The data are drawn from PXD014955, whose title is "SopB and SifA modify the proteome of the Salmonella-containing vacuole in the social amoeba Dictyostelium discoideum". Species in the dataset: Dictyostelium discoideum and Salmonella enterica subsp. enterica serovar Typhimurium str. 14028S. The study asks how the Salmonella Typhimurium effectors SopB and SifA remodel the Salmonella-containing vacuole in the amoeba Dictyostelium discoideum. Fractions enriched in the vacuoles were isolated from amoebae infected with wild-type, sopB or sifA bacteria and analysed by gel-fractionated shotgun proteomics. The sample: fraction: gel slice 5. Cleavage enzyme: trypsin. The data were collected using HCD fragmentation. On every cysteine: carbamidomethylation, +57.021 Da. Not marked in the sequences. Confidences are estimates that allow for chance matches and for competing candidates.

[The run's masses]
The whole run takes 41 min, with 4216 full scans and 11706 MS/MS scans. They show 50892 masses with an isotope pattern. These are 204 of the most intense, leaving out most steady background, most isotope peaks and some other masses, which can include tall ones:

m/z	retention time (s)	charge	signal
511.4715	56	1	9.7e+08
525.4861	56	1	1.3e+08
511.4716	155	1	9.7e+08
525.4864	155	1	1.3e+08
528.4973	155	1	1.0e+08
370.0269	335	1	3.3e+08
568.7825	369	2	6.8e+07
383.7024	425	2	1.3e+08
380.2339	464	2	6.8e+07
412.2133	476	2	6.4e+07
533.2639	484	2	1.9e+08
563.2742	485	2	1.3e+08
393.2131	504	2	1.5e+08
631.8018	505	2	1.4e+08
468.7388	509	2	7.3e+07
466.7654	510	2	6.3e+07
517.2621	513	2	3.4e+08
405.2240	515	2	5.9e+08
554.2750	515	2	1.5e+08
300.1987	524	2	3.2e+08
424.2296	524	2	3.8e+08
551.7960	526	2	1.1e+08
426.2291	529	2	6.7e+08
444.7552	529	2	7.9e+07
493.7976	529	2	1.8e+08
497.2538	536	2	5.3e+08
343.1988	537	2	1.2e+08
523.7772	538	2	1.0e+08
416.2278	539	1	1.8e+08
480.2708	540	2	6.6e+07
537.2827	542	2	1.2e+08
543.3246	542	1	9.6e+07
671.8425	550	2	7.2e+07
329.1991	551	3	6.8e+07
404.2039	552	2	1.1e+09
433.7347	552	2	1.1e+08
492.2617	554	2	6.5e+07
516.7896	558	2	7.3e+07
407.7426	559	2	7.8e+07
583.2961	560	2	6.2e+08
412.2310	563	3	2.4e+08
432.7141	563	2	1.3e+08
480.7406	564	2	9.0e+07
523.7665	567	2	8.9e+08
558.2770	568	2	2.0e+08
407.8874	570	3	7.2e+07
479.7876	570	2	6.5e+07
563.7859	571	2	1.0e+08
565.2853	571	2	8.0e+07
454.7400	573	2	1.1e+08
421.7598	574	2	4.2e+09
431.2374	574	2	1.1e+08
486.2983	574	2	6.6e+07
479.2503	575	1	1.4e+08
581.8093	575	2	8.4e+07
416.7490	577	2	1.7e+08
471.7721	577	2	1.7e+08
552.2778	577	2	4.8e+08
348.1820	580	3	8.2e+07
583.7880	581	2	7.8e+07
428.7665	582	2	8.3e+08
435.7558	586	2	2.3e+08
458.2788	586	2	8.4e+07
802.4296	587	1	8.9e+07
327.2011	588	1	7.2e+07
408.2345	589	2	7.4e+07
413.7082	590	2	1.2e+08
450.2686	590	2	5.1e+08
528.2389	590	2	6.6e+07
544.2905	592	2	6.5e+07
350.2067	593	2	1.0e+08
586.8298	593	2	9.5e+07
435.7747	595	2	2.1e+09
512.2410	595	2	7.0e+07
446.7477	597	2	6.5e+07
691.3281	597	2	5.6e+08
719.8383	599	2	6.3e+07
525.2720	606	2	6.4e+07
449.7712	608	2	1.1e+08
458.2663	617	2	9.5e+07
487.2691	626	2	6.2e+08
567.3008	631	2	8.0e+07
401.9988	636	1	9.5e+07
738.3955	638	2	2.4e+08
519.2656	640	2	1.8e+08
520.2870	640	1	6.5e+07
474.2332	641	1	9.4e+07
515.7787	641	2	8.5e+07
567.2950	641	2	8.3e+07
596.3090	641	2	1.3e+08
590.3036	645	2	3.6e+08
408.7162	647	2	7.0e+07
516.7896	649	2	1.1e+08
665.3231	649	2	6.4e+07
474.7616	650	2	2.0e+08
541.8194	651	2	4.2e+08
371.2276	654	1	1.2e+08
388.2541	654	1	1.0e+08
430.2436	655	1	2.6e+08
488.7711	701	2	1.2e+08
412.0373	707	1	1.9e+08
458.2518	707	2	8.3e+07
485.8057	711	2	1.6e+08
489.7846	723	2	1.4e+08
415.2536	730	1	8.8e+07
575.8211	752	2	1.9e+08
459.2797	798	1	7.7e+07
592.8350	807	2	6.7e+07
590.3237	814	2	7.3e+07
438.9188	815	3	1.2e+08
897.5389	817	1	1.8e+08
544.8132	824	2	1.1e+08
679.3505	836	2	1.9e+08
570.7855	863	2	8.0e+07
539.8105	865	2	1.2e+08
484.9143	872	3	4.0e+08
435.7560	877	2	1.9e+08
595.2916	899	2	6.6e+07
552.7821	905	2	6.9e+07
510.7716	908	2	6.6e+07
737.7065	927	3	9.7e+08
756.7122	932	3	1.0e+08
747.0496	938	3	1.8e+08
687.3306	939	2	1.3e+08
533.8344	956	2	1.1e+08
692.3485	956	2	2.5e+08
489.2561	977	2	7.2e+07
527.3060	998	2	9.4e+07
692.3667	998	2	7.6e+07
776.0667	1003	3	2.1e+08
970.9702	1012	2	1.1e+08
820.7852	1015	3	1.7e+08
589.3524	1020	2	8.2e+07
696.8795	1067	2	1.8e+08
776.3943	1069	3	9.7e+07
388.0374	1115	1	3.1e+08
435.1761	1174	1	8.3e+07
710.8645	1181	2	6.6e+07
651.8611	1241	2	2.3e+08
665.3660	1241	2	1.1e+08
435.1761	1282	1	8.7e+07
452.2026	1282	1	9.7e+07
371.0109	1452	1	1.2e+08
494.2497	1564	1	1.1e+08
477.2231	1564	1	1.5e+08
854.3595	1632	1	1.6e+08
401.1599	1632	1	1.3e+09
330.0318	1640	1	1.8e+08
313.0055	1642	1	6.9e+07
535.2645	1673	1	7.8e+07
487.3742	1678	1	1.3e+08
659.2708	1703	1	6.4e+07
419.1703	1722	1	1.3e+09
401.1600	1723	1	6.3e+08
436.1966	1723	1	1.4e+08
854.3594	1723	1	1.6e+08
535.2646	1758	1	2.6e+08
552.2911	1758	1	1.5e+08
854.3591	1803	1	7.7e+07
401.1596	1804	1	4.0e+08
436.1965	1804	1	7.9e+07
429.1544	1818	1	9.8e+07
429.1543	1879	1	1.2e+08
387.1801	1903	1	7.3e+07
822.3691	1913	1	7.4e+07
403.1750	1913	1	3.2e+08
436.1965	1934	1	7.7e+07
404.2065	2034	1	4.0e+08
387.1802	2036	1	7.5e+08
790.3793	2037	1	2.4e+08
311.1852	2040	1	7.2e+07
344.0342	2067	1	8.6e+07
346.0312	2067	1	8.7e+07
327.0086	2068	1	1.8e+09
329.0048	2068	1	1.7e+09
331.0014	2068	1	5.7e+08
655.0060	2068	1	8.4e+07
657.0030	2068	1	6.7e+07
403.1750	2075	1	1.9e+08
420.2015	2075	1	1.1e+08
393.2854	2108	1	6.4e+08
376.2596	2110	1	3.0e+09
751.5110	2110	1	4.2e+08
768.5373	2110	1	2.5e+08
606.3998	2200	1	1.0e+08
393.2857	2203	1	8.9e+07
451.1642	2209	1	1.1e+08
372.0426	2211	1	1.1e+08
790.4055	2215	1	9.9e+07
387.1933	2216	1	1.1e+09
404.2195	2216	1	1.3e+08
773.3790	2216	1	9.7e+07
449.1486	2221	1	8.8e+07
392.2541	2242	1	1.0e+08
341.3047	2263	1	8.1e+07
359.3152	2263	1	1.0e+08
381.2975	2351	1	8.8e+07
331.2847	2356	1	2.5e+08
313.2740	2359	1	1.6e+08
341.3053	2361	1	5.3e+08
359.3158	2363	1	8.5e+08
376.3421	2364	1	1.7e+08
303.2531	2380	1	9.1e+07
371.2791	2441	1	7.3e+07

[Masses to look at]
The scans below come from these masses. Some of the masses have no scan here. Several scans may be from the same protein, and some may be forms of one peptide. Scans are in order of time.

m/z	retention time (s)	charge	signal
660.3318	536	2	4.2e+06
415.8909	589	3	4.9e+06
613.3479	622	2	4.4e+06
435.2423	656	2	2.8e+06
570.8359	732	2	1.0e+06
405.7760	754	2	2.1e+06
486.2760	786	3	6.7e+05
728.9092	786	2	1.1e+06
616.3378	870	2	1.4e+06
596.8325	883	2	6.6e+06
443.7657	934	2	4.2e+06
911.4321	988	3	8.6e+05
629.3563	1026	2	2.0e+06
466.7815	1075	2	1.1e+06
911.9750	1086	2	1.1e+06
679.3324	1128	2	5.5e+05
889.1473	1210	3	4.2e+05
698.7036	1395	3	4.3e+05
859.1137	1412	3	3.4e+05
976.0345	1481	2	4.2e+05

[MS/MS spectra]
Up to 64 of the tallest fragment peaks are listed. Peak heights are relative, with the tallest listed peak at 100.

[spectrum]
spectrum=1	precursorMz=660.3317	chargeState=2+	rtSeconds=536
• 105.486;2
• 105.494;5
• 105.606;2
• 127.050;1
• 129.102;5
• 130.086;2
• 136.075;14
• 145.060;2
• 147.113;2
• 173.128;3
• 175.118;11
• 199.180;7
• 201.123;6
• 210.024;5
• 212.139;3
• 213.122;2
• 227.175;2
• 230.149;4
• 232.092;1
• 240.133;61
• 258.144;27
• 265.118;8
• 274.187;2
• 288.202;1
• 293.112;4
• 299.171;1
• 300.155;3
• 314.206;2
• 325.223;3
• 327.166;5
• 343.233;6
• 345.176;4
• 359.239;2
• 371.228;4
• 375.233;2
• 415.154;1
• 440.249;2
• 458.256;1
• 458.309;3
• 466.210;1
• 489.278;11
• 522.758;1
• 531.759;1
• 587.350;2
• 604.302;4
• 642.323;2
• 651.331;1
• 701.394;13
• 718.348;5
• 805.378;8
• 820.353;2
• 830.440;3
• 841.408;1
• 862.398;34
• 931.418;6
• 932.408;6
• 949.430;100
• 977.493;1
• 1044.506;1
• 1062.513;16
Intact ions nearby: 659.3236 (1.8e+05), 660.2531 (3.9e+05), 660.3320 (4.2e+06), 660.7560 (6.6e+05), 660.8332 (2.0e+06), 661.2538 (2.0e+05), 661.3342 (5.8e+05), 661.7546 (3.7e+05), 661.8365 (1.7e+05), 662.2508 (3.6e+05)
Ions assigned:
* 127.050 = b2-H2O
* 145.060 = b2
* 173.128 = int(SL-CO)
* 175.118 = y1
* 199.180 = int(LI-CO)
* 201.123 = int(SL)
* 227.175 = int(LI)
* 230.149 = a3
* 232.092 = int(SGS)
* 240.133 = b3-H2O
* 258.144 = b3
* 274.187 = y2
* 314.206 = int(SLI)
* 343.233 = a4
* 345.176 = int(ISGS)
* 371.228 = b4
* 375.233 = y3
* 440.249 = b5-H2O
* 458.256 = b5
* 466.210 = y9-H2O 2+
* 489.278 = y4
* 522.758 = y10-H2O 2+
* 531.759 = y10 2+
* 604.302 = y5
* 651.331 = precursor-H2O 2+
* 718.348 = y6
* 805.378 = y7
* 862.398 = y8
* 931.418 = y9-H2O
* 932.408 = y9-NH3
* 949.430 = y9
* 1044.506 = y10-H2O
* 1062.513 = y10
Ranked matches: {"GSLISGSNDNTVR": "99%"}
Source protein: WD40 repeat-containing protein (utp15, Q54QV4)

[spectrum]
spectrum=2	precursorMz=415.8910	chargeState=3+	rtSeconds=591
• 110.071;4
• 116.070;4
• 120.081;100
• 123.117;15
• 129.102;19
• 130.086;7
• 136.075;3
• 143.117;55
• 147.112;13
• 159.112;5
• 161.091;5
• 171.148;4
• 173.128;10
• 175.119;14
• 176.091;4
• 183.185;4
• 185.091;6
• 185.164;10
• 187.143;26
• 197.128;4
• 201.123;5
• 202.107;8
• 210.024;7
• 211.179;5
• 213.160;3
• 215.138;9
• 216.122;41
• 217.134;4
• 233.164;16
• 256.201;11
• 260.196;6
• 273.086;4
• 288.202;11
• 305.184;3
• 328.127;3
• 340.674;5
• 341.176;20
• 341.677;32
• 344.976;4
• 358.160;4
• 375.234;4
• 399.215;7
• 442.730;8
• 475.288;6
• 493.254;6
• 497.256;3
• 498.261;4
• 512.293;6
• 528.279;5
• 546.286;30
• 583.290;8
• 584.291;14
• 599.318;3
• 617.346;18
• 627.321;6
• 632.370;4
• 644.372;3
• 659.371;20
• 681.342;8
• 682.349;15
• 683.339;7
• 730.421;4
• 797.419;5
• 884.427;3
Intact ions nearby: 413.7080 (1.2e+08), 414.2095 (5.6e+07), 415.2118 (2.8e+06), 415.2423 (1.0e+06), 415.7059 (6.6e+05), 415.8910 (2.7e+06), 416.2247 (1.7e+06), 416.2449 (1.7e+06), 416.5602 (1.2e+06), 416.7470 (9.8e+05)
Ions assigned:
* 110.071 = immonium H
* 120.081 = immonium F
* 175.119 = y1
* 233.164 = a2
* 375.234 = y3
* 399.215 = y7 2+
* 442.730 = y8 2+
* 493.254 = y9 2+
* 512.293 = y4
* 627.321 = y5
* 797.419 = y7
Ranked matches: {"FITSGLDHTVR": "99%"}
Source protein: WD40 repeat-containing protein (utp15, Q54QV4)

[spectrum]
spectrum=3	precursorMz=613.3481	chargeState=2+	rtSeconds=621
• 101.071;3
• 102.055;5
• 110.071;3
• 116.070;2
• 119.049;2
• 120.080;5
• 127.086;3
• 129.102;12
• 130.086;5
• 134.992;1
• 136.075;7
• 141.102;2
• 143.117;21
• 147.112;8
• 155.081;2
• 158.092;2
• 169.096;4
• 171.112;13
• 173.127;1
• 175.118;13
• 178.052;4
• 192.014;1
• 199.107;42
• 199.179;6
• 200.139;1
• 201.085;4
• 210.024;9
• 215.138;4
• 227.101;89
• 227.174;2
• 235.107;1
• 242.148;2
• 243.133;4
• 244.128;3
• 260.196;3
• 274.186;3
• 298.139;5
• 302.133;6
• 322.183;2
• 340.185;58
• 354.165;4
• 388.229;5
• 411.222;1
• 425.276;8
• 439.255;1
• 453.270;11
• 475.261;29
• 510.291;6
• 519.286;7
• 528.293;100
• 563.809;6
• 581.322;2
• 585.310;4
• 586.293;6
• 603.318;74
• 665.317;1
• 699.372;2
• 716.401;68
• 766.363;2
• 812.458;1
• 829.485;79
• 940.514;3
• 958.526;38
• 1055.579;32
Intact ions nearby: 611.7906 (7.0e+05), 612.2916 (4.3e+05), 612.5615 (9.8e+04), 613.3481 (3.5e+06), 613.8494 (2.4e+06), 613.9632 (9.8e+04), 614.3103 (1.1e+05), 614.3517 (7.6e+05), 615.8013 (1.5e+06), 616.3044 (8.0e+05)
Ions assigned:
* 101.071 = immonium Q
* 102.055 = immonium E
* 141.102 = int(AP-CO)
* 143.117 = a2
* 158.092 = y1-NH3
* 169.096 = int(AP)
* 171.112 = b2
* 175.118 = y1
* 199.107 = int(PE-CO)
* 199.179 = int(LI-CO)
* 215.138 = int(EL-CO)
* 227.101 = int(PE)
* 227.174 = int(LI)
* 242.148 = int(IQ)
* 243.133 = int(EL)
* 274.186 = y2
* 298.139 = int(APE)
* 340.185 = int(PEL)
* 388.229 = y3
* 411.222 = int(APEL)
* 453.270 = int(PELI)
* 475.261 = y4
* 510.291 = b5
* 519.286 = y9-H2O 2+
* 528.293 = y9 2+
* 563.809 = y10 2+
* 585.310 = y5-H2O
* 586.293 = y5-NH3
* 603.318 = y5
* 699.372 = y6-NH3
* 716.401 = y6
* 812.458 = y7-NH3
* 829.485 = y7
* 940.514 = y8-H2O
* 958.526 = y8
* 1055.579 = y9
Ranked matches: {"VAPELIQSNVR": "99%"}
Source protein: GlcNAc transferase (gnt2, Q54EX6)

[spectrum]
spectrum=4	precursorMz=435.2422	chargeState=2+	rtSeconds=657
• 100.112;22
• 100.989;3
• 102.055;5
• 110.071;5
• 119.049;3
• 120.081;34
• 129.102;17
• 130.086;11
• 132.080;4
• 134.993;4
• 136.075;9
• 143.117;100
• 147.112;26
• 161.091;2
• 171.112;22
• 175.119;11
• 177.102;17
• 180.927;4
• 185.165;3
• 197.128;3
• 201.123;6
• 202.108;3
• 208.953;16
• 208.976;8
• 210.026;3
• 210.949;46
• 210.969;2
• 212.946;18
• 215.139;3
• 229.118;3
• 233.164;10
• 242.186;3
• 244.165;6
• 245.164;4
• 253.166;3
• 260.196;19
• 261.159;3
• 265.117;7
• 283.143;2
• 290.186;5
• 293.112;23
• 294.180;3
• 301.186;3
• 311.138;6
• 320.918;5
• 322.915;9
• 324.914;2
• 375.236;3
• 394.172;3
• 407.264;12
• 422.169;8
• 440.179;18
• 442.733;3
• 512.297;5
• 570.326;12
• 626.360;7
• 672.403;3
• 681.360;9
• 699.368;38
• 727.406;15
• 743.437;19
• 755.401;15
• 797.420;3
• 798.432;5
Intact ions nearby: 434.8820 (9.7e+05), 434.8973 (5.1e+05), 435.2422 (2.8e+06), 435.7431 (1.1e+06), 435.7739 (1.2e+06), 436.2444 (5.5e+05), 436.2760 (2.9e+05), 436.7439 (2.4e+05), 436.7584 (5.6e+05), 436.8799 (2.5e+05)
Ions assigned:
* 102.055 = immonium E
* 120.081 = immonium F
* 129.102 = y1-H2O
* 130.086 = y1-NH3
* 136.075 = immonium Y
* 143.117 = a2
* 147.112 = y1
* 171.112 = b2
* 201.123 = int(VE-CO)
* 229.118 = int(VE)
* 233.164 = int(FI-CO)
* 242.186 = y2-H2O
* 260.196 = y2
* 261.159 = int(FI)
* 265.117 = int(EY-CO)
* 283.143 = int(YF-CO)
* 293.112 = int(EY)
* 311.138 = int(YF)
* 407.264 = y3
* 422.169 = int(EYF-H2O)
* 440.179 = int(EYF)
* 570.326 = y4
* 681.360 = y5-H2O
* 699.368 = y5
* 798.432 = y6
Ranked matches: {"AVEYFIK": "50%", "AVEYFLK": "50%"}
The I/L forms fit the peaks equally well.
Source protein: Adenylosuccinate lyase (purB, Q54J34)

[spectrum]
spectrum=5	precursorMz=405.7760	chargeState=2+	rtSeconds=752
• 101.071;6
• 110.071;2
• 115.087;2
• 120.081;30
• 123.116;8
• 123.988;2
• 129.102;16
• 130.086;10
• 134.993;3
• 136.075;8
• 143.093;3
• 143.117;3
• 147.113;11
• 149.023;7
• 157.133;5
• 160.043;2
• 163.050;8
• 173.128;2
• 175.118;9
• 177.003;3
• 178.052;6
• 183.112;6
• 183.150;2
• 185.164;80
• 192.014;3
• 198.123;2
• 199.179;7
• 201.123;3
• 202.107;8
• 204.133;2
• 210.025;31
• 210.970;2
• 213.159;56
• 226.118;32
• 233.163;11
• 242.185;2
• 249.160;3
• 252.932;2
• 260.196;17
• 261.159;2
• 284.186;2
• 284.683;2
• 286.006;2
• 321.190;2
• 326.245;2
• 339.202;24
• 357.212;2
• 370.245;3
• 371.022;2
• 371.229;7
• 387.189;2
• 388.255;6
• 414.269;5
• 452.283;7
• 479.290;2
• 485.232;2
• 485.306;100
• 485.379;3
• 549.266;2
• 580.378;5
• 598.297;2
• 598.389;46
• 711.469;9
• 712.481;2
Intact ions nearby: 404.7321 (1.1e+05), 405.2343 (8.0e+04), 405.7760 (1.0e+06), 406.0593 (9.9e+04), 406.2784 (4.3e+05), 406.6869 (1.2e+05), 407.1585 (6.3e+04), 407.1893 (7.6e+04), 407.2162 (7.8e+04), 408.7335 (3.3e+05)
Ions assigned:
* 101.071 = immonium Q
* 129.102 = y1-H2O
* 130.086 = y1-NH3
* 147.113 = y1
* 185.164 = a2
* 198.123 = int(PQ-CO)
* 213.159 = b2
* 226.118 = int(PQ)
* 242.185 = y2-H2O
* 260.196 = y2
* 326.245 = b3
* 339.202 = int(IPQ)
* 370.245 = y3-H2O
* 371.229 = y3-NH3
* 388.255 = y3
* 452.283 = int(LIPQ)
* 485.306 = y4
* 598.389 = y5
* 711.469 = y6
Ranked matches: {"VLIPQLK": "90%"}
Source protein: Adenylosuccinate lyase (purB, Q54J34)

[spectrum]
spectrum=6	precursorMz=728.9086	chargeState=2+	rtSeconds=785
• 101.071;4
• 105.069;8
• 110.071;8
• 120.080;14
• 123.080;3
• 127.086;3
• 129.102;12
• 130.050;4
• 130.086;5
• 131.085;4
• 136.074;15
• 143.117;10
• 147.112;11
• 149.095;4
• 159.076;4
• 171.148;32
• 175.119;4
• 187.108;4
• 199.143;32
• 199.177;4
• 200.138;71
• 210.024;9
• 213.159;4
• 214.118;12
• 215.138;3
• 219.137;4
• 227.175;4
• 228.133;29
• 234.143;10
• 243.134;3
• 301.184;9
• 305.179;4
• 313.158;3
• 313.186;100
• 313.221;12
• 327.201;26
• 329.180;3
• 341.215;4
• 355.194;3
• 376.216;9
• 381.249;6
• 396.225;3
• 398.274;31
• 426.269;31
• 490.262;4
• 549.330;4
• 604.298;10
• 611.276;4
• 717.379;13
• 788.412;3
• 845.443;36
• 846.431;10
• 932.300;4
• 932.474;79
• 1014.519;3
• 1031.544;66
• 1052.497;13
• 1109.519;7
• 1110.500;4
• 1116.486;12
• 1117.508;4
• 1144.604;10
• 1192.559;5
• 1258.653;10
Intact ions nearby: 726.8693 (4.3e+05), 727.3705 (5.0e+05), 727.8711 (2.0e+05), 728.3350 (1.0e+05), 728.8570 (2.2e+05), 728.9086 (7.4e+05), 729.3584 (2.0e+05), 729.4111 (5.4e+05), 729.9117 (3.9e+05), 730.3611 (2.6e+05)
Ions assigned:
* 129.102 = y1-H2O
* 130.086 = y1-NH3
* 147.112 = y1
* 159.076 = int(AS)
* 171.148 = a2
* 187.108 = int(VS)
* 199.143 = b2
* 200.138 = int(NI-CO)
* 213.159 = int(IV)
* 214.118 = int(VN)
* 228.133 = int(NI)
* 234.143 = y2
* 305.179 = y3
* 313.186 = b3
* 327.201 = int(VNI)
* 329.180 = int(SGAL)
* 376.216 = y4
* 398.274 = a4
* 426.269 = b4
* 490.262 = y5
* 604.298 = y6
* 717.379 = y7
* 788.412 = y8
* 845.443 = y9
* 932.474 = y10
* 1014.519 = y11-NH3
* 1031.544 = y11
* 1258.653 = y13
Ranked matches: {"VVNIVSGALNNAASK": "99%"}
Source protein: Serine--tRNA ligase, cytoplasmic (serS, Q7KWQ2)

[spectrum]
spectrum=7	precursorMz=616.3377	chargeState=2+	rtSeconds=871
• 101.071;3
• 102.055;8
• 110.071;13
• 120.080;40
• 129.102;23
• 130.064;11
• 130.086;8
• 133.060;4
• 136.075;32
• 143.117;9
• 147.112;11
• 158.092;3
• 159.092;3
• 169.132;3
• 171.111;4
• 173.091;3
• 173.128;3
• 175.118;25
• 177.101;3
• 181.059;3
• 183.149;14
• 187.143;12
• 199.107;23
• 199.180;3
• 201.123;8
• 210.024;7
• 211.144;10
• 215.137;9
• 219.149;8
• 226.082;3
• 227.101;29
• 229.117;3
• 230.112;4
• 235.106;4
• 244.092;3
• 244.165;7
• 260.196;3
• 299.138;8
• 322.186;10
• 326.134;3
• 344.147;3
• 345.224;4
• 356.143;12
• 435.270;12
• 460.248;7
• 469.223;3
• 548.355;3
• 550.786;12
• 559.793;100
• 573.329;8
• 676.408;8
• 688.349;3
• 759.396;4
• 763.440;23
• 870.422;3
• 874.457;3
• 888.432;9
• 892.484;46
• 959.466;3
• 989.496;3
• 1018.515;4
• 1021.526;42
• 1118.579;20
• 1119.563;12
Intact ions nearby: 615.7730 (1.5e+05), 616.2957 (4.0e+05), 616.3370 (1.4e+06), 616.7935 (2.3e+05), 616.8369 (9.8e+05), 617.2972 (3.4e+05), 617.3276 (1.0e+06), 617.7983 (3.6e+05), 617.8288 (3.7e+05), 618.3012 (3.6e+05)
Ions assigned:
* 101.071 = immonium Q
* 102.055 = immonium E
* 120.080 = immonium F
* 158.092 = y1-NH3
* 175.118 = y1
* 183.149 = a2
* 199.107 = int(PE-CO)
* 211.144 = b2
* 227.101 = int(PE)
* 322.186 = y2
* 356.143 = int(PEE)
* 435.270 = y3
* 469.223 = b4
* 548.355 = y4
* 550.786 = y9-H2O 2+
* 559.793 = y9 2+
* 676.408 = y5
* 763.440 = y6
* 892.484 = y7
* 1021.526 = y8
* 1118.579 = y9
Ranked matches: {"IPEESQLIFR": "99%"}
Source protein: Uncharacterized protein (DDB_G0293412, Q54BV0)

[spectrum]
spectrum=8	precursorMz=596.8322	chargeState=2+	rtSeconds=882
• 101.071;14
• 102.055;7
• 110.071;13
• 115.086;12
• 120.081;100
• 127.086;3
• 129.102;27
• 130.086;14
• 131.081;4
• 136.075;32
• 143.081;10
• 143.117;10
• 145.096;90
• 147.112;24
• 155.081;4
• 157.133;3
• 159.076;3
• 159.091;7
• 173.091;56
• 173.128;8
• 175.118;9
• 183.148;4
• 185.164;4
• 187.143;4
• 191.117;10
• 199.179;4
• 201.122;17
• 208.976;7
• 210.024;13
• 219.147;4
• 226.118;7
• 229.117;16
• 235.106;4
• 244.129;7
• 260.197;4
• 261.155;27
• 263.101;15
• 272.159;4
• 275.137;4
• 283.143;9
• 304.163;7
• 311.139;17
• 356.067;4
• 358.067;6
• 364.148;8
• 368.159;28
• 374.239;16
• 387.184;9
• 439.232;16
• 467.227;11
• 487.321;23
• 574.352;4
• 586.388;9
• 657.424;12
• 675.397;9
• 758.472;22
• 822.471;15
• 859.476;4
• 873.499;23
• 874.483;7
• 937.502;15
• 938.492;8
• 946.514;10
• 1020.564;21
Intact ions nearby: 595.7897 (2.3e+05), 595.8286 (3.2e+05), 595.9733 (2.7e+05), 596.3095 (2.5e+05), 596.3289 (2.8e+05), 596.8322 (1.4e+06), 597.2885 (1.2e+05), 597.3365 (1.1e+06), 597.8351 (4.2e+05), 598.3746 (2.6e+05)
Ions assigned:
* 120.081 = immonium F
* 129.102 = y1-H2O
* 130.086 = y1-NH3
* 145.096 = a2
* 147.112 = y1
* 155.081 = b2-H2O
* 173.091 = b2
* 235.106 = int(FD-CO)
* 244.129 = y2-NH3
* 261.155 = y2
* 263.101 = int(FD)
* 272.159 = int(TAV)
* 364.148 = int(FDT)
* 374.239 = y3
* 387.184 = int(DTAV)
* 487.321 = y4
* 586.388 = y5
* 657.424 = y6
* 758.472 = y7
* 873.499 = y8
* 1020.564 = y9
Ranked matches: {"TAFDTAVLLNK": "99%"}
Source protein: WD40 repeat-containing protein (utp15, Q54QV4)

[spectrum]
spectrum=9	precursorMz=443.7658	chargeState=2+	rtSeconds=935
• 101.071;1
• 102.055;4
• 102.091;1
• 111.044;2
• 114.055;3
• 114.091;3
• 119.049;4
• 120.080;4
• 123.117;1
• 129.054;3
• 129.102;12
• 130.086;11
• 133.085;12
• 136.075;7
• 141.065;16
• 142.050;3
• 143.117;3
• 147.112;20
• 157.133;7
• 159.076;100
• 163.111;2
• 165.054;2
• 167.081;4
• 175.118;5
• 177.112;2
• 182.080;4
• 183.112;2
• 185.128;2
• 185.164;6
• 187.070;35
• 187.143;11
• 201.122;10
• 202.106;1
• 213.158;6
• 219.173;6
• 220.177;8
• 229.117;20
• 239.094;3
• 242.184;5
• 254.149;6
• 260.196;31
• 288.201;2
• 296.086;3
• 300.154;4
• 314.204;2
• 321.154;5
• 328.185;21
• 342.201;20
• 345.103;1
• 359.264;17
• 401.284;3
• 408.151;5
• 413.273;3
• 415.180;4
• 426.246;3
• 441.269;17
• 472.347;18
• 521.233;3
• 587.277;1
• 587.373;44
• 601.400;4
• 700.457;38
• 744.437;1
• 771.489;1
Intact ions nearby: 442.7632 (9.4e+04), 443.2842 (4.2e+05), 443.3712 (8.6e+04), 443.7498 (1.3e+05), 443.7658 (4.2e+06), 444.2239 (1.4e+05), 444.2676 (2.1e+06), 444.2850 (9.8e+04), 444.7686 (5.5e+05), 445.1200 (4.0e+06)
Ions assigned:
* 129.102 = y1-H2O
* 130.086 = y1-NH3
* 147.112 = y1
* 157.133 = int(AL-CO)
* 159.076 = a2
* 185.128 = int(AL)
* 185.164 = int(IV-CO)
* 187.070 = b2
* 201.122 = int(LD-CO)
* 213.158 = int(IV)
* 229.117 = int(LD)
* 242.184 = y2-H2O
* 260.196 = y2
* 300.154 = b3
* 328.185 = int(DIV)
* 342.201 = int(LDI)
* 359.264 = y3
* 415.180 = b4
* 441.269 = int(LDIV)
* 472.347 = y4
* 587.373 = y5
* 700.457 = y6
* 771.489 = y7
Ranked matches: {"DALDIVLK": "99%"}
Source protein: WD40 repeat-containing protein (utp15, Q54QV4)

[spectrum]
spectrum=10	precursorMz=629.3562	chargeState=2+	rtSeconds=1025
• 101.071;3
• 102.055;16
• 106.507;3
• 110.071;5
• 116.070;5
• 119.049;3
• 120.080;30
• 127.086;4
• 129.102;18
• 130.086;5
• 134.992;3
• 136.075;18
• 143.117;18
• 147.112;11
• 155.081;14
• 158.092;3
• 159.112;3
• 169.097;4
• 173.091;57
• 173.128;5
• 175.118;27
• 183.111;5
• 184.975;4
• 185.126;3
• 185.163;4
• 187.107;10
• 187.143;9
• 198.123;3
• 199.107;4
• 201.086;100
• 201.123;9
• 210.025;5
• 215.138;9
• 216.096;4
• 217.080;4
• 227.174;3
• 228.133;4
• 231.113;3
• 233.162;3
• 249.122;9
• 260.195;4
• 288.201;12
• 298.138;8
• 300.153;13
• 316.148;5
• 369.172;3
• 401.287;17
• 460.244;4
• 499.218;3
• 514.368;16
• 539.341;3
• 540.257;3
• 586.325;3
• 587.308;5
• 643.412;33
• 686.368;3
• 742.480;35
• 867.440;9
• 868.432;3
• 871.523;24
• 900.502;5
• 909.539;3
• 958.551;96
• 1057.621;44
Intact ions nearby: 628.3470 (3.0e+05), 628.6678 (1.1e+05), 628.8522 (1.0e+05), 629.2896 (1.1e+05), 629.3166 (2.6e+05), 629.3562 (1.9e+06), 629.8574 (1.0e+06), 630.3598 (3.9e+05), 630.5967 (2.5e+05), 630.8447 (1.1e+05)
Ions assigned:
* 102.055 = immonium E
* 158.092 = y1-NH3
* 159.112 = int(VS-CO)
* 169.097 = int(VS-H2O)
* 173.091 = a2
* 175.118 = y1
* 187.107 = int(VS)
* 201.086 = b2
* 217.080 = int(SE)
* 227.174 = int(LL)
* 288.201 = y2
* 298.138 = int(EVS-H2O)
* 300.153 = b3
* 316.148 = int(EVS)
* 369.172 = b4-H2O
* 401.287 = y3
* 514.368 = y4
* 643.412 = y5
* 742.480 = y6
* 871.523 = y7
* 958.551 = y8
* 1057.621 = y9
Ranked matches: {"AEVSEVELLLR": "99%"}
Source protein: Serine--tRNA ligase, cytoplasmic (serS, Q7KWQ2)

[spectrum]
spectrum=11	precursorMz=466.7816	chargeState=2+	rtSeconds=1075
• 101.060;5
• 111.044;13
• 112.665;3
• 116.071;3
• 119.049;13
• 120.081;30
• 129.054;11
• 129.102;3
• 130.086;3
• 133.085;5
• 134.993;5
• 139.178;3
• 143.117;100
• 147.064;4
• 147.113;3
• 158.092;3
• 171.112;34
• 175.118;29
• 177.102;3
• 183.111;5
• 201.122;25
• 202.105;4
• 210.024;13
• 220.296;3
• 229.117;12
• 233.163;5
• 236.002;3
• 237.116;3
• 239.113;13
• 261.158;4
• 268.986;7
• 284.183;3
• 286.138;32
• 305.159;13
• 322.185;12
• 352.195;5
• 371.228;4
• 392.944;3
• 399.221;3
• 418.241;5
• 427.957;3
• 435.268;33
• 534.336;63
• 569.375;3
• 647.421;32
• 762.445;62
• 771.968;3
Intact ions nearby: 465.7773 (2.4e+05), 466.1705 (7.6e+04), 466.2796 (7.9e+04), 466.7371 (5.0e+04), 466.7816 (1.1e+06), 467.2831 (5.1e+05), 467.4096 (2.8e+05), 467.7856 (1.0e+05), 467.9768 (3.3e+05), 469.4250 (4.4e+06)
Ions assigned:
* 120.081 = immonium F
* 143.117 = a2
* 158.092 = y1-NH3
* 171.112 = b2
* 175.118 = y1
* 201.122 = int(LD-CO)
* 229.117 = int(LD)
* 233.163 = int(LF-CO)
* 261.158 = int(LF)
* 286.138 = b3
* 305.159 = y2-NH3
* 322.185 = y2
* 371.228 = a4
* 399.221 = b4
* 418.241 = y3-NH3
* 435.268 = y3
* 534.336 = y4
* 647.421 = y5
* 762.445 = y6
Ranked matches: {"GLDIVLFR": "99%"}
Source protein: Serine--tRNA ligase, cytoplasmic (serS, Q7KWQ2)

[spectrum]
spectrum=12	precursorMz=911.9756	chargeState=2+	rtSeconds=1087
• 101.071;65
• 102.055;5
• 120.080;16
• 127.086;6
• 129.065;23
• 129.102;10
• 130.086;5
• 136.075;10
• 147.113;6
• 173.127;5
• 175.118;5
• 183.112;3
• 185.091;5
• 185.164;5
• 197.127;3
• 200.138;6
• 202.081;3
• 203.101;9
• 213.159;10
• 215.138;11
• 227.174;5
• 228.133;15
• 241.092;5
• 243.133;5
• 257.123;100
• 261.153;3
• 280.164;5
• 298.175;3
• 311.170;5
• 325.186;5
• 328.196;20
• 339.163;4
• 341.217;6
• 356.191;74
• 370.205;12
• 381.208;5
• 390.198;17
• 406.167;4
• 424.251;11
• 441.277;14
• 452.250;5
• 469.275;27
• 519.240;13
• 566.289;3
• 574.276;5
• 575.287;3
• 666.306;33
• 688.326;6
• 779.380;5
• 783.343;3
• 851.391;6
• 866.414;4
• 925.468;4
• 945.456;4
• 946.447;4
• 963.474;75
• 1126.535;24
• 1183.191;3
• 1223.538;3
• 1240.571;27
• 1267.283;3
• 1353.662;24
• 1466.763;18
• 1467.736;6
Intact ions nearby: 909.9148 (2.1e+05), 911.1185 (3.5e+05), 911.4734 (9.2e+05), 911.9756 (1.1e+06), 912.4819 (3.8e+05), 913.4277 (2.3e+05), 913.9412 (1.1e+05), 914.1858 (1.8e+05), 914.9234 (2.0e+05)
Ions assigned:
* 101.071 = a2
* 102.055 = immonium E
* 120.080 = immonium F
* 129.065 = b2
* 129.102 = y1-H2O
* 130.086 = y1-NH3
* 136.075 = immonium Y
* 147.113 = y1
* 185.091 = int(PS)
* 185.164 = int(VI-CO)
* 200.138 = int(QV-CO)
* 213.159 = int(VI)
* 227.174 = int(II)
* 228.133 = int(QV)
* 257.123 = b3
* 280.164 = int(PSI-H2O)
* 298.175 = int(PSI)
* 328.196 = a4
* 339.163 = b4-NH3
* 341.217 = int(QVI)
* 356.191 = b4
* 390.198 = y3
* 441.277 = a5
* 452.250 = b5-NH3
* 469.275 = b5
* 519.240 = y4
* 666.306 = y5
* 688.326 = int(PSIFEN)
* 866.414 = y7
* 945.456 = y8-H2O
* 946.447 = y8-NH3
* 963.474 = y8
* 1126.535 = y9
* 1240.571 = y10
* 1353.662 = y11
Ranked matches: {"GAQVIINYPSIFENEK as its M+1 isotope": "99%"}
Source protein: Probable cytochrome P450 508A4 (cyp508A4, Q1ZXF5)

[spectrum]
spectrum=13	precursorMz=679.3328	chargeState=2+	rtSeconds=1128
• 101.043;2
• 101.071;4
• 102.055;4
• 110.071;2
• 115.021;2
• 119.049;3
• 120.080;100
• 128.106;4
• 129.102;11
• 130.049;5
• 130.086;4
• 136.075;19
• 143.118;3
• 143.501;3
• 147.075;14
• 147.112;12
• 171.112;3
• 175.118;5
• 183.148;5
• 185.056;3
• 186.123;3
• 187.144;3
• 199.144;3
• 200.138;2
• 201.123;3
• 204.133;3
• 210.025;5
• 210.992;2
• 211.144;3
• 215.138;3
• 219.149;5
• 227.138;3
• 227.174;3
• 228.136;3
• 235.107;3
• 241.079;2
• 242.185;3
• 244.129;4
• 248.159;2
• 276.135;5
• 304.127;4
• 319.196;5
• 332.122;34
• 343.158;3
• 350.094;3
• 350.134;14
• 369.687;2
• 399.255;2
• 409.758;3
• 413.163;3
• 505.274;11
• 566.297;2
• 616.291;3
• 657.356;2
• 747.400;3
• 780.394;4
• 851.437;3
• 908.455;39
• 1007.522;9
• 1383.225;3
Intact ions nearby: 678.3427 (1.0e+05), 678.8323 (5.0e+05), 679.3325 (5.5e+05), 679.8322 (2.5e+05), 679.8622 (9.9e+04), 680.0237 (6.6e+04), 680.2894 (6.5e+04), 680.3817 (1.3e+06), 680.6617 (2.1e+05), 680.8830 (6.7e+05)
Ions assigned: no ion series assigned
Ranked matches: no peptide assigned

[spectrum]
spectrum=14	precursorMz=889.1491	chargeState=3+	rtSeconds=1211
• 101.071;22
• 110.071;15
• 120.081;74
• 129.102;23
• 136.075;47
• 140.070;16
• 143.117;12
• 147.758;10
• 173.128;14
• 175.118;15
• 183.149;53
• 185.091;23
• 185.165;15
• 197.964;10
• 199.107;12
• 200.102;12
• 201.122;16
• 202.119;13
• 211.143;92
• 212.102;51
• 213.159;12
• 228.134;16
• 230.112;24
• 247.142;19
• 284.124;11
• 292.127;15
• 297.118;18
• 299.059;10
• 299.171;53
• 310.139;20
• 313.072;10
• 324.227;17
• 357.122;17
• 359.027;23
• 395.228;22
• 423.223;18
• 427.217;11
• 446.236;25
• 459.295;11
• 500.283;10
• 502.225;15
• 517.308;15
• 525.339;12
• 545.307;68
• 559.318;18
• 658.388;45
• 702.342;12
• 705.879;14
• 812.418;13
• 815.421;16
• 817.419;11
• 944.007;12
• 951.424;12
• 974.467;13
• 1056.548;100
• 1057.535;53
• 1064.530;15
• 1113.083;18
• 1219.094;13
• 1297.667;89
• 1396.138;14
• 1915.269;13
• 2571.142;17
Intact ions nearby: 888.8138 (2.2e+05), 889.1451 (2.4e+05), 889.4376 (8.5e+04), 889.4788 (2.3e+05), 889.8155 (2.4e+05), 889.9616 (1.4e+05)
Ions assigned: no ion series assigned
Ranked matches: no confident match

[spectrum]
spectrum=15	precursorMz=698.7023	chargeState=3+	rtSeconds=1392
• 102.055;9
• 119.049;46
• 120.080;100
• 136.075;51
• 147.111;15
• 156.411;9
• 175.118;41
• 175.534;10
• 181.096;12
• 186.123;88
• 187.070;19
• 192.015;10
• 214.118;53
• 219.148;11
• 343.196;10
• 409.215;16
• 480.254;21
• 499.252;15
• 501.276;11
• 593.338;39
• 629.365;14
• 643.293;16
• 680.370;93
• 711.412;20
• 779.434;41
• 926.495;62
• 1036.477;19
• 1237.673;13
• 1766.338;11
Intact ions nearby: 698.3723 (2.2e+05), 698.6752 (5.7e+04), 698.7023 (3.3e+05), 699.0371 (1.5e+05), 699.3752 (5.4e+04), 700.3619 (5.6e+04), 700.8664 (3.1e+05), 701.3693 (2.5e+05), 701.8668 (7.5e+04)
Ions assigned:
* 102.055 = immonium E
* 120.080 = immonium F
* 136.075 = immonium Y
* 175.118 = y1
* 186.123 = a2
* 187.070 = int(GE)
* 214.118 = b2
* 343.196 = int(SLAA)
* 409.215 = y3
* 480.254 = y4
* 499.252 = b5
* 593.338 = y5
* 680.370 = y6
* 779.434 = y7
* 926.495 = y8
* 1036.477 = b10-H2O
* 1237.673 = y11
Ranked matches: {"NVVGEEIDPTIFVSLAAYR as its M+1 isotope": "99%"}
Source protein: GlcNAc transferase (gnt2, Q54EX6)

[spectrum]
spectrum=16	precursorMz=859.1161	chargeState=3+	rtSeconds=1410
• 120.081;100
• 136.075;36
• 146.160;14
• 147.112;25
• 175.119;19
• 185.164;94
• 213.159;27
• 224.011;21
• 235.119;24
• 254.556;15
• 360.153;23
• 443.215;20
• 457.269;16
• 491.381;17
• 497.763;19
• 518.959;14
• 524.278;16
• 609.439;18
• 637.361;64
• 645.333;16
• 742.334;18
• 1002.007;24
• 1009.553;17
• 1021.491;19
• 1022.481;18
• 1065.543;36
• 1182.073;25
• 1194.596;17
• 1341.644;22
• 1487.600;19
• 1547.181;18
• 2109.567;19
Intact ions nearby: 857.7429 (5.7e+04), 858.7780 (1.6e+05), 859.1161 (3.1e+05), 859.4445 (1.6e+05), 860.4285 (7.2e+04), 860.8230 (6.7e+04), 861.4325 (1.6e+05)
Ions assigned:
* 120.081 = immonium F
* 136.075 = immonium Y
* 175.119 = y1
* 185.164 = a2
* 213.159 = b2
* 235.119 = int(PH)
* 360.153 = int(PFD)
* 457.269 = b4
* 524.278 = y4
* 637.361 = y5
* 1002.007 = y17 2+
* 1065.543 = y9
* 1194.596 = y10
* 1341.644 = y11
Ranked matches: {"LVPFDPHLSNLFEGEEILYSVR as its M+1 isotope": "90%"}
Source protein: GlcNAc transferase (gnt2, Q54EX6)

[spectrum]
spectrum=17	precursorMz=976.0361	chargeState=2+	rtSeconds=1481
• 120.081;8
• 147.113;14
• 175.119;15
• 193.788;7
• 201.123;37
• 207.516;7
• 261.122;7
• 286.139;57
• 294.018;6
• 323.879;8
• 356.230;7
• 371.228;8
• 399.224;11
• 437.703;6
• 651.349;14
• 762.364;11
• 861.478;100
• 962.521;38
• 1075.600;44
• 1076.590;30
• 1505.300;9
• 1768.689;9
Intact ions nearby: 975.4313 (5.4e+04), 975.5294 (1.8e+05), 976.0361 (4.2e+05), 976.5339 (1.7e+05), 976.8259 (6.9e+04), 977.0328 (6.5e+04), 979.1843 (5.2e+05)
Ions assigned:
* 120.081 = immonium F
* 147.113 = y1
* 286.139 = b3
* 356.230 = y3-H2O
* 371.228 = a4
* 399.224 = b4
* 651.349 = y5
* 762.364 = b7
* 861.478 = y7
* 962.521 = y8
* 1075.600 = y9
Ranked matches: {"GIDIFDTLLTPINYQVK as its M+1 isotope": "99%"}
Source protein: NADH-ubiquinone oxidoreductase 75 kDa subunit (nad11, Q34312)

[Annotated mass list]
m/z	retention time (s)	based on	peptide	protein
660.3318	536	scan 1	GSLISGSNDNTVR	utp15
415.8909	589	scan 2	FITSGLDHTVR	utp15
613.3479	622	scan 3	VAPELIQSNVR	gnt2
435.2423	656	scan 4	AVEYFIK (I or L uncertain)	purB
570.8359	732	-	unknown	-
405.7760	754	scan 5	VLIPQLK	purB
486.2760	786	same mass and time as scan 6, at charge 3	VVNIVSGALNNAASK	serS
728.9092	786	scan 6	VVNIVSGALNNAASK	serS
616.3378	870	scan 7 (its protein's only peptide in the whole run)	IPEESQLIFR	Uncharacterized protein (Q54BV0) (rests on one peptide)
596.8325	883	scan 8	TAFDTAVLLNK	utp15
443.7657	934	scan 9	DALDIVLK	utp15
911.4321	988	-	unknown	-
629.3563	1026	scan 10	AEVSEVELLLR	serS
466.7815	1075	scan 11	GLDIVLFR	serS
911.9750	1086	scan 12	GAQVIINYPSIFENEK as its M+1 isotope	cyp508A4
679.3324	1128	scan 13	unknown	-
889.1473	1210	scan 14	unknown	-
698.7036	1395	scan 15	NVVGEEIDPTIFVSLAAYR as its M+1 isotope	gnt2
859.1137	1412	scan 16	LVPFDPHLSNLFEGEEILYSVR as its M+1 isotope	gnt2
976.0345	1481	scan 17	GIDIFDTLLTPINYQVK as its M+1 isotope	nad11

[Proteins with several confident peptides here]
- Scans 1, 2, 8 and 9: 4 peptides of WD40 repeat-containing protein (utp15, Q54QV4). These scans cover residues 136-148, 271-281, 389-399 and 415-422 of its 529 residues.
- Scans 3, 15 and 16: 3 peptides of GlcNAc transferase (gnt2, Q54EX6). These scans cover residues 54-72, 126-136 and 274-295 of its 403 residues.
- Scans 4 and 5: 2 peptides of Adenylosuccinate lyase (purB, Q54J34). These scans cover residues 102-108 and 150-156 of its 466 residues.
- Scans 6, 10 and 11: 3 peptides of Serine--tRNA ligase, cytoplasmic (serS, Q7KWQ2). These scans cover residues 2-9, 93-103 and 324-338 of its 451 residues.